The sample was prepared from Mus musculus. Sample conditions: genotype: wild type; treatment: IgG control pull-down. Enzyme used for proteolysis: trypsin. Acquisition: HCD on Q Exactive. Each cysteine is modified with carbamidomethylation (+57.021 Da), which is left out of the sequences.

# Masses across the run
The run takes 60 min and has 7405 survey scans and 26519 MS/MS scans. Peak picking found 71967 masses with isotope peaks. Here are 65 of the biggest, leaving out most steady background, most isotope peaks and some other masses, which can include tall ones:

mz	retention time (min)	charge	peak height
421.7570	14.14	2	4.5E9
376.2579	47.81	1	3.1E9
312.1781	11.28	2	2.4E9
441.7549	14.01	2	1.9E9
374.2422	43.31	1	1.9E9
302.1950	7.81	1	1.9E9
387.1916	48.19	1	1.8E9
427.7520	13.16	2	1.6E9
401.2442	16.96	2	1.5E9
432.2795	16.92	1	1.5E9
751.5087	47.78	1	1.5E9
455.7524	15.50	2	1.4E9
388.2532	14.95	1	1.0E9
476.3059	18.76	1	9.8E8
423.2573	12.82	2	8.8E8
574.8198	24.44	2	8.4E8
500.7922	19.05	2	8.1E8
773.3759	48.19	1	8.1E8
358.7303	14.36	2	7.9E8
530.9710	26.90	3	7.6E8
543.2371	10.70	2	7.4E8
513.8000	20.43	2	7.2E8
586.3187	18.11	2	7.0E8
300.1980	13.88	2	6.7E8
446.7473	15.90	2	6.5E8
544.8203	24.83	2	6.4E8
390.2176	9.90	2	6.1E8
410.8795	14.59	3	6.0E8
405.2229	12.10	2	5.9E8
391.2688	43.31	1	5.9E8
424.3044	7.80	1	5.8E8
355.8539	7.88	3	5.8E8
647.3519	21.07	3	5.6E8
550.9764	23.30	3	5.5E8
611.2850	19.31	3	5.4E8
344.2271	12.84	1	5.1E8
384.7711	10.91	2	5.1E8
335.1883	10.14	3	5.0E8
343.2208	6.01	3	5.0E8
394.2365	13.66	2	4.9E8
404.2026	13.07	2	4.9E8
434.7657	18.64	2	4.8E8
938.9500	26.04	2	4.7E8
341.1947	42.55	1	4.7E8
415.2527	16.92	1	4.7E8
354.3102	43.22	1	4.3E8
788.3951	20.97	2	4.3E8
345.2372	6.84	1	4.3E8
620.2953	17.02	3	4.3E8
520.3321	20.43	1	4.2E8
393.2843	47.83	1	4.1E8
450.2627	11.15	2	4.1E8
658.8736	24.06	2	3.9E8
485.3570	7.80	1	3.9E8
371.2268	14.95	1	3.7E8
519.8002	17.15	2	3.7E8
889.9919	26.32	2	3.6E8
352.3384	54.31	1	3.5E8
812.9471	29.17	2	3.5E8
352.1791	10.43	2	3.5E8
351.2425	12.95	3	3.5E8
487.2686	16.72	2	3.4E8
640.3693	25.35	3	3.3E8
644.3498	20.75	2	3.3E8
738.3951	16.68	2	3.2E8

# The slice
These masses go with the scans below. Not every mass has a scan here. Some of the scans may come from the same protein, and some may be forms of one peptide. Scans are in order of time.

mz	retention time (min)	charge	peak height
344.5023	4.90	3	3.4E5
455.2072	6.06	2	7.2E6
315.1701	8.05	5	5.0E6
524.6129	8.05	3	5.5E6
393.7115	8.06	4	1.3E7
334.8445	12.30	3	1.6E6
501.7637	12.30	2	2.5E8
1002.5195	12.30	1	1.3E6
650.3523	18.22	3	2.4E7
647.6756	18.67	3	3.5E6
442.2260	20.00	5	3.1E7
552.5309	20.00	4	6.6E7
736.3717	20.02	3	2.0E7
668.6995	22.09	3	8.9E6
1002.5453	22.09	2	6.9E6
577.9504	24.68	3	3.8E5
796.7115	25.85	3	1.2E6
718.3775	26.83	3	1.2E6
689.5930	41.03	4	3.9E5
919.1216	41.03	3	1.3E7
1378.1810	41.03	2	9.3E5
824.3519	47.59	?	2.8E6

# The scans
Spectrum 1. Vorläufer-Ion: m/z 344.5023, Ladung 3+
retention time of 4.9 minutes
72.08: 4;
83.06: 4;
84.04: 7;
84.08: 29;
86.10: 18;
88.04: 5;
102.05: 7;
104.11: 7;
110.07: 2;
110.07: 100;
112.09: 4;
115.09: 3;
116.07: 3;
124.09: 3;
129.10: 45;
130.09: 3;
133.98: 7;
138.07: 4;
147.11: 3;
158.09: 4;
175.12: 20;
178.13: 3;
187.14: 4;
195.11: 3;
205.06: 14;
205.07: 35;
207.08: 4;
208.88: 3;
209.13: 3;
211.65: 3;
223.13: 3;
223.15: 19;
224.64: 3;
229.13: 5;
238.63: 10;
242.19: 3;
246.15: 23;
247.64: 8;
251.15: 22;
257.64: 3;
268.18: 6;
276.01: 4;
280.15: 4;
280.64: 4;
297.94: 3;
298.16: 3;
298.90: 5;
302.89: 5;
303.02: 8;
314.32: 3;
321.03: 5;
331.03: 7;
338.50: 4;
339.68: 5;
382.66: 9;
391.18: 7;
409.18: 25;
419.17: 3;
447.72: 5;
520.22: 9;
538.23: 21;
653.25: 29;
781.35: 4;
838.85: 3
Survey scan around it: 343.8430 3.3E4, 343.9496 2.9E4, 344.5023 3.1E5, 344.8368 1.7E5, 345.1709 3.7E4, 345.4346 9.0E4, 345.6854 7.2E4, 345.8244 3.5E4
Fragment assignments: 175.12 (y1 +R), 246.15 (y2 +A), 409.18 (y3 +M[Dioxidation]), 538.23 (y4 +E), 653.25 (y5 +D), 781.35 (y6 +K), 391.18 (y6++), 447.72 (y7++ +L), 251.15 (b2 +HL), 247.64 (b4++ +KD), 158.09 (y1-NH3), 229.13 (y2-NH3), 520.22 (y4-H2O), 382.66 (y6-NH3++), 238.63 (b4-H2O++), 223.15 (a2), 338.50 (prec-H2O+++), 242.19 (int LK), 84.04 (immonium E-H2O), 84.08 (immonium K-NH3), 86.10 (immonium L/I), 88.04 (immonium D), 102.05 (immonium E), 110.07 (immonium H), 112.09 (immonium R-NH3)
Suggested sequence: HLKDEM[Dioxidation]AR (confidence 90%)
From: Desmin (Des, P31001)

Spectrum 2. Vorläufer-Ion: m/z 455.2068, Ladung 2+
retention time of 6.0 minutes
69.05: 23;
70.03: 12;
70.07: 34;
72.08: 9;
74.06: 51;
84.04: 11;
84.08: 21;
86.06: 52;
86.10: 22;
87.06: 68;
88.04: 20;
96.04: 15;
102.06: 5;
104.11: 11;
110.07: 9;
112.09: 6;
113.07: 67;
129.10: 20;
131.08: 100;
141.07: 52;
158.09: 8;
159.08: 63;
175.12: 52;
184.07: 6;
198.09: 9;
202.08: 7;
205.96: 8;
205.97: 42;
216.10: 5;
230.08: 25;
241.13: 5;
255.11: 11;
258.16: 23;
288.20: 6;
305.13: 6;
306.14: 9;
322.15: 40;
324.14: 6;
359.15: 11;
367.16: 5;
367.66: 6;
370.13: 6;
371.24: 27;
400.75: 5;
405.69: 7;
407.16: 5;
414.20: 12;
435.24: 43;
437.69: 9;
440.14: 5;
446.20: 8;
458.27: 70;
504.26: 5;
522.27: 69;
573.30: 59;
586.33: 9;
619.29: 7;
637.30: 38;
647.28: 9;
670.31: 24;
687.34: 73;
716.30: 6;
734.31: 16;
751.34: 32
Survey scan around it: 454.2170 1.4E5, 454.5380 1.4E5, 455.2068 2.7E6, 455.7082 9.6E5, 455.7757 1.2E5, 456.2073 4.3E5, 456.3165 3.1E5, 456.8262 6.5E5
Fragment assignments: 175.12 (y1 +R), 322.15 (y2 +M[Oxidation]), 435.24 (y3 +L), 522.27 (y4 +S), 637.30 (y5 +D), 751.34 (y6 +N), 159.08 (b2 +GT), 158.09 (y1-NH3), 258.16 (y2-CH4SO), 305.13 (y2-NH3), 371.24 (y3-CH4SO), 458.27 (y4-CH4SO), 504.26 (y4-H2O), 573.30 (y5-CH4SO), 619.29 (y5-H2O), 687.34 (y6-CH4SO), 734.31 (y6-NH3), 367.16 (y6-H2O++), 367.66 (y6-NH3++), 141.07 (b2-H2O), 255.11 (b3-H2O), 370.13 (b4-H2O), 131.08 (a2), 446.20 (prec-H2O++), 74.06 (immonium T), 86.10 (immonium L/I), 87.06 (immonium N), 88.04 (immonium D), 112.09 (immonium R-NH3)
Suggested sequence: GTNDSLM[Oxidation]R (confidence 99%)
From: Desmin (Des, P31001)

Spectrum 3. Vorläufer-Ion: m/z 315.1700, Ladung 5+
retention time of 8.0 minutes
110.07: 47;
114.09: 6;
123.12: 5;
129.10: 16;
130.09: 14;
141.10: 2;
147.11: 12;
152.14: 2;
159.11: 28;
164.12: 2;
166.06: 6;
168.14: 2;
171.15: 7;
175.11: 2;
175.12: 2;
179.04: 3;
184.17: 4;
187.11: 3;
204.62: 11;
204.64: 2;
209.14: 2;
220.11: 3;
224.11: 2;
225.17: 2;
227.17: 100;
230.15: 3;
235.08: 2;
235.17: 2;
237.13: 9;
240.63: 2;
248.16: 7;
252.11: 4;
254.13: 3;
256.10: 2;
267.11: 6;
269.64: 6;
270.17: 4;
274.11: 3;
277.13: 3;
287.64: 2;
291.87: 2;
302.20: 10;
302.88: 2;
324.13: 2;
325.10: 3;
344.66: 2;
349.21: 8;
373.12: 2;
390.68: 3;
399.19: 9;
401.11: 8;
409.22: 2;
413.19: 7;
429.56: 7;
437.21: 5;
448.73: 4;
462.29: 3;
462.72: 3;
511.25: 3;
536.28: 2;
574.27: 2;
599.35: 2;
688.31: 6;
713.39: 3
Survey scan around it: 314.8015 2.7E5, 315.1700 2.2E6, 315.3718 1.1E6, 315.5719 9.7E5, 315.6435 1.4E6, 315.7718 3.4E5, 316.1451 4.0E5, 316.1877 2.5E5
Fragment assignments: 147.11 (y1 +K), 248.16 (y2 +T), 349.21 (y3 +T), 175.11 (y3++), 462.29 (y4 +L), 599.35 (y5 +H), 713.39 (y6 +N), 429.56 (y11+++), 187.11 (b2 +SV), 129.10 (y1-H2O), 130.09 (y1-NH3), 230.15 (y2-H2O), 159.11 (a2), 324.13 (int HEG), 437.21 (int HEGL), 110.07 (immonium H)
Suggested sequence: SVVHEGLHNHLTTK (confidence 99%)
From: Ig-like domain-containing protein (Q9D8L4)

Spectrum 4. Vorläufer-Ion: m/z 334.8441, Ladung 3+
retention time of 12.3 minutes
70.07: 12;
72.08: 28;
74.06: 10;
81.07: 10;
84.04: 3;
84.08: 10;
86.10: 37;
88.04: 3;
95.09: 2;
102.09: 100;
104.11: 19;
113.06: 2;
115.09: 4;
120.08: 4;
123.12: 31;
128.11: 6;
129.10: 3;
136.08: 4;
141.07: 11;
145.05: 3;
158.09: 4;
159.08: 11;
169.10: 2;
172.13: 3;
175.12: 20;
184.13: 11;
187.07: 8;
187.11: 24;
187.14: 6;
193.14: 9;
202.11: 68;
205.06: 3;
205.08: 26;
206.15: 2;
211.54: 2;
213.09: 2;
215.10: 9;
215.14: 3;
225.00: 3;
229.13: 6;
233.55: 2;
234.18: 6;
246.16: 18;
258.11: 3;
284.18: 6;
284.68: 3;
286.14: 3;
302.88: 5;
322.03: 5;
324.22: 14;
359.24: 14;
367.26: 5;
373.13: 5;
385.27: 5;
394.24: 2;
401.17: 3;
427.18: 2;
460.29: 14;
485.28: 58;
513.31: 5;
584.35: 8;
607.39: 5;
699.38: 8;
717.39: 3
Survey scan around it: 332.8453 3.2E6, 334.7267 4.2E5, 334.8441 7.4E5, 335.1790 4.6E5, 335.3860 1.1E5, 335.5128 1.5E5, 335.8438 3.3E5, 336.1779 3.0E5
Fragment assignments: 175.12 (y1 +R), 246.16 (y2 +A), 359.24 (y3 +L), 460.29 (y4 +T), 717.39 (y7 +DAA), 187.07 (b2 +AD), 286.14 (b3 +V), 401.17 (b4 +D), 158.09 (y1-NH3), 229.13 (y2-NH3), 513.31 (y5-H2O), 584.35 (y6-H2O), 699.38 (y7-H2O), 159.08 (a2), 258.11 (int DAA), 72.08 (immonium V), 74.06 (immonium T), 86.10 (immonium L/I), 88.04 (immonium D)
Suggested sequence: ADVDAATLAR (confidence 99%)
From: Desmin (Des, P31001)

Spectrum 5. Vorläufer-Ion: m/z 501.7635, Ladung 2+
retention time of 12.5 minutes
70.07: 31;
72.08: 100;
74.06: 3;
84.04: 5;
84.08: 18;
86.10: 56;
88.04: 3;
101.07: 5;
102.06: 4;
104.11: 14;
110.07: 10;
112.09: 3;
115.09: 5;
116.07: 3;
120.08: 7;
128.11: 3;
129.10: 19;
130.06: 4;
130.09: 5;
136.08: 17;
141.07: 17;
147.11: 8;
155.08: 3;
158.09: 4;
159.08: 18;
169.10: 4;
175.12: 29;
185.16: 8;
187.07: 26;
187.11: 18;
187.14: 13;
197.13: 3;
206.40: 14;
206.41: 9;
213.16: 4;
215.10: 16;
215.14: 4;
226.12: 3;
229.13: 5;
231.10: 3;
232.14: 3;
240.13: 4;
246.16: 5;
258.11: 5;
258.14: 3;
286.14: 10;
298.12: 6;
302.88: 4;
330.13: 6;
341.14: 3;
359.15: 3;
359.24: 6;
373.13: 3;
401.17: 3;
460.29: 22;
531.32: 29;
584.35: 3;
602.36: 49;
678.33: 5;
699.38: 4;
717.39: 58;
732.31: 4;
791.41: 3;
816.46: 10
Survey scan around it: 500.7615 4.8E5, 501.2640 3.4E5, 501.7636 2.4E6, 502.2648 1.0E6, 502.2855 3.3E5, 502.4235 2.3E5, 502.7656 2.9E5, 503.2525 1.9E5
Same neutral mass as scan 4, in a different charge state and at about the same time. The peaks in common include that scan's b2, b3, b4, y1, y2, y3, y4 and y7.
Fragment assignments: 175.12 (y1 +R), 246.16 (y2 +A), 359.24 (y3 +L), 460.29 (y4 +T), 531.32 (y5 +A), 602.36 (y6 +A), 717.39 (y7 +D), 816.46 (y8 +V), 187.07 (b2 +AD), 286.14 (b3 +V), 401.17 (b4 +D), 158.09 (y1-NH3), 229.13 (y2-NH3), 584.35 (y6-H2O), 699.38 (y7-H2O), 159.08 (a2), 258.14 (a3), 187.11 (int DV-CO), 187.14 (int TL-CO), 197.13 (int TL-H2O), 215.10 (int DV), 215.14 (int TL), 258.11 (int DAA), 330.13 (int DVD), 359.15 (int DAAT), 72.08 (immonium V), 74.06 (immonium T), 86.10 (immonium L/I), 88.04 (immonium D), 112.09 (immonium R-NH3)
Suggested sequence: ADVDAATLAR (confidence 99%)
From: Desmin (Des, P31001)

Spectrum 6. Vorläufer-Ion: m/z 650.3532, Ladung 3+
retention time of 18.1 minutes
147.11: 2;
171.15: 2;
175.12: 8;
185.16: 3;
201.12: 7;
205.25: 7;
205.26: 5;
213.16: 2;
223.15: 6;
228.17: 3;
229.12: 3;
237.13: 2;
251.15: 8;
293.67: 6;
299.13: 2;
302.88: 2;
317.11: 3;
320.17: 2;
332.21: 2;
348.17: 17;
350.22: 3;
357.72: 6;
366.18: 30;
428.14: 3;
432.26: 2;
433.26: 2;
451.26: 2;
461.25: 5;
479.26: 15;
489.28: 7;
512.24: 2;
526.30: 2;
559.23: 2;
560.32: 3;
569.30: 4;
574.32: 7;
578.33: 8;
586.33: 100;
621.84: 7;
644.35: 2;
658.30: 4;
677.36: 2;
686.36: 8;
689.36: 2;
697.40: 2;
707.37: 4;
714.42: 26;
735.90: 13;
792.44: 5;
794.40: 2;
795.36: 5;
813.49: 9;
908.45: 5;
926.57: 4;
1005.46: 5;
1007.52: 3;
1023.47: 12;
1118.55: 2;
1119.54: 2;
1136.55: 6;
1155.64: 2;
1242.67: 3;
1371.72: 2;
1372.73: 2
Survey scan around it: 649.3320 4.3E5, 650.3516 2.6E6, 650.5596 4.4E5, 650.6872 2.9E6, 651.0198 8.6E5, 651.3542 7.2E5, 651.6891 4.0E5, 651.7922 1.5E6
Fragment assignments: nothing assigned
Suggested sequence: unidentified

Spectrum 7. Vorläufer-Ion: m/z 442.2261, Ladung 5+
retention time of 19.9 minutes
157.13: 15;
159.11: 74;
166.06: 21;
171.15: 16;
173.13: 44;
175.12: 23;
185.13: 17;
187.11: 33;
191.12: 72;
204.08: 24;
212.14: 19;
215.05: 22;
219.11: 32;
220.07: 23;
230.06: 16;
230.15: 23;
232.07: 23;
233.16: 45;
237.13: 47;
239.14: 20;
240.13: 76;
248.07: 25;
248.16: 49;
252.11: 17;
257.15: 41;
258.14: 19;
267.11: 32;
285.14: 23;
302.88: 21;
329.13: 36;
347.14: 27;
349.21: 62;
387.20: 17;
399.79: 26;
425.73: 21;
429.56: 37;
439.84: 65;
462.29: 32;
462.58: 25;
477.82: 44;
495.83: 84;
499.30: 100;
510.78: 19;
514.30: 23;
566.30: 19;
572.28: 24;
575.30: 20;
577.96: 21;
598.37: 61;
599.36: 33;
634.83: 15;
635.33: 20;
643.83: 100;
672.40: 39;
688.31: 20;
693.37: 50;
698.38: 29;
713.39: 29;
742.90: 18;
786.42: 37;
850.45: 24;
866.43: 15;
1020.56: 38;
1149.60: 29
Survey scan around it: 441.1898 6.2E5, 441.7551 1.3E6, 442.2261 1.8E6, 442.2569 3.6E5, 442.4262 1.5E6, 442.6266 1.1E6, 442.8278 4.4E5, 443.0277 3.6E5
Compared with scan 3, the neutral mass is about 635.28 Da heavier. The peaks in common include scan 3's y2, y3, y4, y6 and y11+++.
Fragment assignments: 248.16 (y2 +TK), 349.21 (y3 +T), 462.29 (y4 +L), 713.39 (y6 +NH), 850.45 (y7 +H), 425.73 (y7++), 1020.56 (y9 +GL), 510.78 (y9++), 1149.60 (y10 +E), 575.30 (y10++), 643.83 (y11++ +H), 429.56 (y11+++), 693.37 (y12++ +V), 462.58 (y12+++), 742.90 (y13++ +V), 786.42 (y14++ +S), 866.43 (y15++ +C), 577.96 (y15+++), 258.14 (b3 +GSL), 566.30 (y10-H2O++), 634.83 (y11-H2O++), 635.33 (y11-NH3++), 240.13 (b3-H2O), 387.20 (b4-H2O), 230.15 (a3), 329.13 (int CSV-H2O), 347.14 (int CSV)
Suggested sequence: GSLFACSVVHEGLHNHLTTK (confidence 99%)
From: Ig-like domain-containing protein (Q9D8L4)

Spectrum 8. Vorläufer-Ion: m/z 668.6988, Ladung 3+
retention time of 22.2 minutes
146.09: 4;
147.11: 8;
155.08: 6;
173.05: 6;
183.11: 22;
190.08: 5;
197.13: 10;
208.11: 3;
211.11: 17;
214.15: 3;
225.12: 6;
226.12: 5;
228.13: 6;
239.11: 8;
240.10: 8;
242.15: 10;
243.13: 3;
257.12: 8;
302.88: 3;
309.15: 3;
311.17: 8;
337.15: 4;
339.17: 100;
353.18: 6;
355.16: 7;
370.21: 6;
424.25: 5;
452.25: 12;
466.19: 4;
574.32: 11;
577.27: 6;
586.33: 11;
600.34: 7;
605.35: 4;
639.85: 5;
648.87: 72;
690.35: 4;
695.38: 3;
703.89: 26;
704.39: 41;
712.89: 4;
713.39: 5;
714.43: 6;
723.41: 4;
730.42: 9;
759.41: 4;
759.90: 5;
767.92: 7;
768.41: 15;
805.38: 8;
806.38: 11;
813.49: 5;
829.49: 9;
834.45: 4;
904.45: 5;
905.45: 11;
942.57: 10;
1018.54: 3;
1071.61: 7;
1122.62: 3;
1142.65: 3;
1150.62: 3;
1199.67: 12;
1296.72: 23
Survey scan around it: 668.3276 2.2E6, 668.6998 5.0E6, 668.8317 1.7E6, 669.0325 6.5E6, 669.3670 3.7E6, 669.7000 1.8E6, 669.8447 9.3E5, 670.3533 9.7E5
Fragment assignments: 147.11 (y1 +K), 574.32 (y6), 730.42 (y7 +R), 829.49 (y8 +V), 942.57 (y9 +L), 1071.61 (y10 +E), 1142.65 (y11 +A), 1199.67 (y12 +G), 600.34 (y12++), 1296.72 (y13 +P), 648.87 (y13++), 712.89 (y14++ +Q), 211.11 (b2 +[Gln->pyro-Glu]-QV), 339.17 (b3 +Q), 452.25 (b4 +L), 713.39 (y7-NH3), 703.89 (y14-H2O++), 704.39 (y14-NH3++), 767.92 (y15-H2O++), 768.41 (y15-NH3++), 690.35 (b6-H2O), 183.11 (a2), 311.17 (a3), 424.25 (a4), 155.08 (int PG), 214.15 (int QL-CO), 225.12 (int EL-H2O), 226.12 (int QP), 228.13 (int VQ), 242.15 (int QL), 243.13 (int EL), 257.12 (int QQ), 355.16 (int PGAE), 370.21 (int QLQ)
Suggested sequence: [Gln->pyro-Glu]-QVQLQQPGAELVRPGSSVK (confidence 99%)
From: Ig heavy chain V region 3 (Ighv1-61, P01749)

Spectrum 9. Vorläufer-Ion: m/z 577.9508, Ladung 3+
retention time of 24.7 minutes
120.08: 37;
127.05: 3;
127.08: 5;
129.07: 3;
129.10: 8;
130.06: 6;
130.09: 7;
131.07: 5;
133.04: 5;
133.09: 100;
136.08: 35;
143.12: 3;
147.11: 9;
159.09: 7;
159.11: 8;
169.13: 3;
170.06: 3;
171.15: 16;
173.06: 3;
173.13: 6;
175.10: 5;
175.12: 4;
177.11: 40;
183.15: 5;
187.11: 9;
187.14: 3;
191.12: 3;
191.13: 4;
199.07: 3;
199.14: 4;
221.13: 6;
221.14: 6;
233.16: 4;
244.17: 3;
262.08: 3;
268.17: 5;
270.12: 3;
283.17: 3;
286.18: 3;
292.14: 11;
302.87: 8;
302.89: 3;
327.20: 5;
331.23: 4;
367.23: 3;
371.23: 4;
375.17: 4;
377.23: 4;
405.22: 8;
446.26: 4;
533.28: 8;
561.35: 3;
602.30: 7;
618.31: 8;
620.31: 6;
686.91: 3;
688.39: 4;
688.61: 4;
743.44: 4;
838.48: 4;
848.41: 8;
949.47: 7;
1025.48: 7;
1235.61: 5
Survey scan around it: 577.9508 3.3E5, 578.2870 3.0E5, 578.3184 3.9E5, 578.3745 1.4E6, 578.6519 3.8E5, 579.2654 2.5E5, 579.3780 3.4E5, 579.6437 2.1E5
Fragment assignments: 147.11 (y1 +K), 331.23 (y3 +AL), 446.26 (y4 +D), 688.39 (y6 +EI), 848.41 (y7 +C), 949.47 (y8 +T), 292.14 (b2 +[Delta:H(2)C(2)]-HQ), 405.22 (b3 +I), 533.28 (b4 +Q), 620.31 (b5 +S), 129.10 (y1-H2O), 130.09 (y1-NH3), 602.30 (b5-H2O), 377.23 (a3), 133.04 (immonium C(cam)), 136.08 (immonium Y)
Suggested sequence: [Delta:H(2)C(2)]-HQIQSYTCEIDALK (confidence 90%)
From: Desmin (Des, P31001)

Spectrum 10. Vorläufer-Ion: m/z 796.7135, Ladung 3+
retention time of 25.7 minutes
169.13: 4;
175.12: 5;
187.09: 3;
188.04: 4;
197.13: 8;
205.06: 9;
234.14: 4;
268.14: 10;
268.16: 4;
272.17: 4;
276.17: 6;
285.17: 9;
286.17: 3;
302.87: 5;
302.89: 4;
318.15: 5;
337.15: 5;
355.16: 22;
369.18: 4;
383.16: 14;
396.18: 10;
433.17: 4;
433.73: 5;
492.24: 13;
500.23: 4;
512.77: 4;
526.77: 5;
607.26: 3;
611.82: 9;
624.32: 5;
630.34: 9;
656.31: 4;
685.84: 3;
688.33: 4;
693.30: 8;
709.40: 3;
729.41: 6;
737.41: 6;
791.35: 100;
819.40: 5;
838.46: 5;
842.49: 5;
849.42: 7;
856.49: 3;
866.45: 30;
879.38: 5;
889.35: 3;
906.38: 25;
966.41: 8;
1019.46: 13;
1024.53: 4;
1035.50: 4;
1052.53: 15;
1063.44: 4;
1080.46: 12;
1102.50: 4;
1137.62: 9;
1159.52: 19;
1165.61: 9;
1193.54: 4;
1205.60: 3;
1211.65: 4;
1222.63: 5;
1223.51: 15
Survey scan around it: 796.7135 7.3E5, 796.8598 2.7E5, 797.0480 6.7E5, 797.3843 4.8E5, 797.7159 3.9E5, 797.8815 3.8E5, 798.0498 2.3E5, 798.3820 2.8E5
Fragment assignments: 175.12 (y1 +R), 276.17 (y2 +T), 492.24 (y4 +SE), 607.26 (y5 +D), 791.35 (y7 +PS), 396.18 (y7++), 906.38 (y8 +D), 1019.46 (y9 +I), 1223.51 (y11 +GM[Oxidation]), 285.17 (b2 +QR), 624.32 (b6), 737.41 (b7 +L), 866.45 (b8 +E), 433.73 (b8++), 1052.53 (b9 +W), 526.77 (b9++), 1165.61 (b10 +I), 1222.63 (b11 +G), 611.82 (b11++), 889.35 (y8-NH3), 1102.50 (y10-CH4SO), 1159.52 (y11-CH4SO), 268.14 (b2-NH3), 849.42 (b8-NH3), 1035.50 (b9-NH3), 1205.60 (b11-NH3), 709.40 (a7), 1024.53 (a9), 1137.62 (a10), 205.06 (int GM[Oxidation]), 318.15 (int IGM[Oxidation]), 433.17 (int GM[Oxidation]ID)
Suggested sequence: QRPGQGLEWIGM[Oxidation]IDPSDSETR (confidence 99%)
From: IgG1 heavy chain VDJ region (X5J5F7)

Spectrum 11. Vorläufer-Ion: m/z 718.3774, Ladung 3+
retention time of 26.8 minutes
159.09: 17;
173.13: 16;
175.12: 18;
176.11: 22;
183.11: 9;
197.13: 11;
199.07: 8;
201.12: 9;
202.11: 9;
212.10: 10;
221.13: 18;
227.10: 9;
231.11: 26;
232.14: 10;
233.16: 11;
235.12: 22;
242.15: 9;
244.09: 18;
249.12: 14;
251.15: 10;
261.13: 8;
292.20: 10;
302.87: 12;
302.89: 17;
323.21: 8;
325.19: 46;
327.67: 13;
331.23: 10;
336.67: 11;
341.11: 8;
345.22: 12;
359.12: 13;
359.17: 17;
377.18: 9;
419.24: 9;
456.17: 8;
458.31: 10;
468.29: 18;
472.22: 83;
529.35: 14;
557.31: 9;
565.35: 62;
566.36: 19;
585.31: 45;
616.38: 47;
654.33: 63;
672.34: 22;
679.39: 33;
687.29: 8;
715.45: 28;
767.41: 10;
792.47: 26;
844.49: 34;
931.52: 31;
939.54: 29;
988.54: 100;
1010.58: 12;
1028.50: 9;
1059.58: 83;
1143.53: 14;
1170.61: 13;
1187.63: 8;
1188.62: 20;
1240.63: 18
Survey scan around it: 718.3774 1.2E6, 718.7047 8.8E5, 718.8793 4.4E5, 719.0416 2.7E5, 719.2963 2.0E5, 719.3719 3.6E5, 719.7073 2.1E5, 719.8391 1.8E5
Fragment assignments: 331.23 (y3 +LAK), 468.29 (y4 +H), 565.35 (y5 +P), 679.39 (y6 +N), 792.47 (y7 +I), 939.54 (y8 +F), 1010.58 (y9 +A), 1240.63 (y11 +DD), 197.13 (b2 +[Delta:H(2)C(2)]-LG), 325.19 (b3 +Q), 472.22 (b4 +M[Oxidation]), 585.31 (b5 +L), 672.34 (b6 +S), 1028.50 (b9 +IQD), 1143.53 (b10 +D), 201.12 (y2-NH3), 654.33 (b6-H2O), 767.41 (b7-H2O), 557.31 (a5), 359.12 (int QDD), 419.24 (int PHLA)
Suggested sequence: [Delta:H(2)C(2)]-LGQM[Oxidation]LSIQDDAFINPHLAK (confidence 90%)
From: Atypical kinase COQ8A, mitochondrial (Coq8a, Q60936)

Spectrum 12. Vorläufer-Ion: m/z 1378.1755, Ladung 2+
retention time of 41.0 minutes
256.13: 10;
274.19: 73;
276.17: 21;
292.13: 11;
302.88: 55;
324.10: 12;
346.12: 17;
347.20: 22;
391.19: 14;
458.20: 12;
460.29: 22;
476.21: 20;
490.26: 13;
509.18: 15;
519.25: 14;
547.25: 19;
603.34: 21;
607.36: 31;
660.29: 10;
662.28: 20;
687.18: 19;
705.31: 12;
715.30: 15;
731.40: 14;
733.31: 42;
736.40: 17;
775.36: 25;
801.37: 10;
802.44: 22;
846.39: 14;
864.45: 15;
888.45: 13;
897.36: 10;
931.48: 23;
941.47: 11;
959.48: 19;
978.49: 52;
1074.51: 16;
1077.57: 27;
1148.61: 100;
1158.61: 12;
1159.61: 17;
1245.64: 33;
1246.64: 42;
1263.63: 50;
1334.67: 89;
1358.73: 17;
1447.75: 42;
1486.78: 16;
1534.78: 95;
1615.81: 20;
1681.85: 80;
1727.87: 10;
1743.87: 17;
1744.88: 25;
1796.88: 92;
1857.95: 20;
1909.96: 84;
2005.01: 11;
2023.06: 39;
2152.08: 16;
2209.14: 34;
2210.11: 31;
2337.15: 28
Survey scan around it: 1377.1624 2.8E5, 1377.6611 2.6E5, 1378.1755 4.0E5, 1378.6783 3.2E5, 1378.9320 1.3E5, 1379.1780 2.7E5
Fragment assignments: 276.17 (y2 +TR), 347.20 (y3 +A), 460.29 (y4 +L), 607.36 (y5 +F), 736.40 (y6 +E), 864.45 (y7 +Q), 978.49 (y8 +N), 1077.57 (y9 +V), 1148.61 (y10 +A), 1263.63 (y11 +D), 1334.67 (y12 +A), 1447.75 (y13 +L), 1534.78 (y14 +S), 1681.85 (y15 +F), 1796.88 (y16 +D), 1909.96 (y17 +L), 2023.06 (y18 +L), 2152.08 (y19 +E), 2337.15 (y22 +GAG), 256.13 (b3 +APS), 476.21 (b5 +YG), 547.25 (b6 +A), 733.31 (b8 +GE), 846.39 (b9 +L), 959.48 (b10 +L), 1074.51 (b11 +D), 458.20 (b5-H2O), 715.30 (b8-H2O), 941.47 (b10-H2O), 519.25 (a6), 931.48 (a10), 292.13 (int YGA)
Suggested sequence: APSYGAGELLDFSLADAVNQEFLATR (confidence 99%)
From: Desmin (Des, P31001)

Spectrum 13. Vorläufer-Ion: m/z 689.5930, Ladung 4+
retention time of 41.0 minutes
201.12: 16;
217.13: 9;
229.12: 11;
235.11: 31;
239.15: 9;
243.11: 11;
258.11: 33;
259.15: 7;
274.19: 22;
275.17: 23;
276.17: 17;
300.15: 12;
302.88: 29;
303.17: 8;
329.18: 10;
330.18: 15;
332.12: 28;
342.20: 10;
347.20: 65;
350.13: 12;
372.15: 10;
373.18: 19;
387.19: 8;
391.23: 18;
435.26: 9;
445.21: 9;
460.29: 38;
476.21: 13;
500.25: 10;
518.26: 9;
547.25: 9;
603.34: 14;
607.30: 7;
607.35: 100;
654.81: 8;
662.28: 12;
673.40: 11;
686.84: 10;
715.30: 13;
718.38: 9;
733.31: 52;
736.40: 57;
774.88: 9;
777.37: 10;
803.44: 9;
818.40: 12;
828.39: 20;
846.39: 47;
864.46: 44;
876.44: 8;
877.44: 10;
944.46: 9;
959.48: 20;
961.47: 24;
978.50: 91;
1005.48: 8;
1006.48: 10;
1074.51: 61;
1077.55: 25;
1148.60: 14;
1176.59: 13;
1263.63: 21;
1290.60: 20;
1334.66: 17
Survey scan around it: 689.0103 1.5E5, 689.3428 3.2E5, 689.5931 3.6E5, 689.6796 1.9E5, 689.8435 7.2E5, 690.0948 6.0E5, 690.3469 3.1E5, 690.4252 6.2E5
Same neutral mass as scan 12, in a different charge state and at about the same time. Recurring here: that scan's y5, y6, y7, y8, y9, y10, y11 and y12.
Fragment assignments: 276.17 (y2 +TR), 347.20 (y3 +A), 460.29 (y4 +L), 607.35 (y5 +F), 736.40 (y6 +E), 864.46 (y7 +Q), 978.50 (y8 +N), 1077.55 (y9 +V), 1148.60 (y10 +A), 1263.63 (y11 +D), 1334.66 (y12 +A), 476.21 (b5), 547.25 (b6 +A), 733.31 (b8 +GE), 846.39 (b9 +L), 959.48 (b10 +L), 1074.51 (b11 +D), 330.18 (y3-NH3), 718.38 (y6-H2O), 961.47 (y8-NH3), 715.30 (b8-H2O), 828.39 (b9-H2O), 1290.60 (b13-H2O), 818.40 (a9), 201.12 (int SL), 229.12 (int LD), 235.11 (int FS), 243.11 (int NQ), 258.11 (int QE), 300.15 (int GEL), 332.12 (int DFS-H2O), 342.20 (int LLD), 350.13 (int DFS), 372.15 (int NQE), 387.19 (int SLAD), 518.26 (int QEFL)
Suggested sequence: APSYGAGELLDFSLADAVNQEFLATR (confidence 99%)
From: Desmin (Des, P31001)

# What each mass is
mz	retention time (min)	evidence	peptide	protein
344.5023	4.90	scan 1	HLKDEM[Dioxidation]AR	Des
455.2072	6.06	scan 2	GTNDSLM[Oxidation]R	Des
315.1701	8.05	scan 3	SVVHEGLHNHLTTK	Ig-like domain-containing protein (Q9D8L4)
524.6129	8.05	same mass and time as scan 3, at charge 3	SVVHEGLHNHLTTK	Ig-like domain-containing protein (Q9D8L4)
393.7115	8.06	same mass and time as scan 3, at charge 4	SVVHEGLHNHLTTK	Ig-like domain-containing protein (Q9D8L4)
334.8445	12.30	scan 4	ADVDAATLAR	Des
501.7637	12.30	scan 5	ADVDAATLAR	Des
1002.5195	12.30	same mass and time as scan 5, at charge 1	ADVDAATLAR	Des
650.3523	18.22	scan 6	unknown	-
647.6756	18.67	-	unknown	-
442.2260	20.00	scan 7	GSLFACSVVHEGLHNHLTTK	Ig-like domain-containing protein (Q9D8L4)
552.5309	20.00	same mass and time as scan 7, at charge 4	GSLFACSVVHEGLHNHLTTK	Ig-like domain-containing protein (Q9D8L4)
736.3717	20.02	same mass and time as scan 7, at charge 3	GSLFACSVVHEGLHNHLTTK	Ig-like domain-containing protein (Q9D8L4)
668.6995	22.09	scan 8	[Gln->pyro-Glu]-QVQLQQPGAELVRPGSSVK	Ighv1-61
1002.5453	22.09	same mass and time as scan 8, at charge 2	[Gln->pyro-Glu]-QVQLQQPGAELVRPGSSVK	Ighv1-61
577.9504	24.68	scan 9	[Delta:H(2)C(2)]-HQIQSYTCEIDALK	Des
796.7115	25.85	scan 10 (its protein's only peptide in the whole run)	QRPGQGLEWIGM[Oxidation]IDPSDSETR	IgG1 heavy chain VDJ region (X5J5F7) (rests on one peptide)
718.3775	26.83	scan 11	[Delta:H(2)C(2)]-LGQM[Oxidation]LSIQDDAFINPHLAK	Coq8a
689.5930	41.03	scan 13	APSYGAGELLDFSLADAVNQEFLATR	Des
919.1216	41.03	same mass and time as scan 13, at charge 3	APSYGAGELLDFSLADAVNQEFLATR	Des
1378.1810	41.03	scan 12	APSYGAGELLDFSLADAVNQEFLATR	Des
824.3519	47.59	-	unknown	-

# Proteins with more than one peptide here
- Scans 1, 2, 4, 5, 9, 12 and 13: 5 peptides of Desmin (Des, P31001). These scans cover residues 79-104, 212-221, 325-346 and 375-382 of its 469 residues.
- Scans 3 and 7: 2 peptides of Ig-like domain-containing protein (Q9D8L4). These scans cover residues 446-465 of its 473 residues.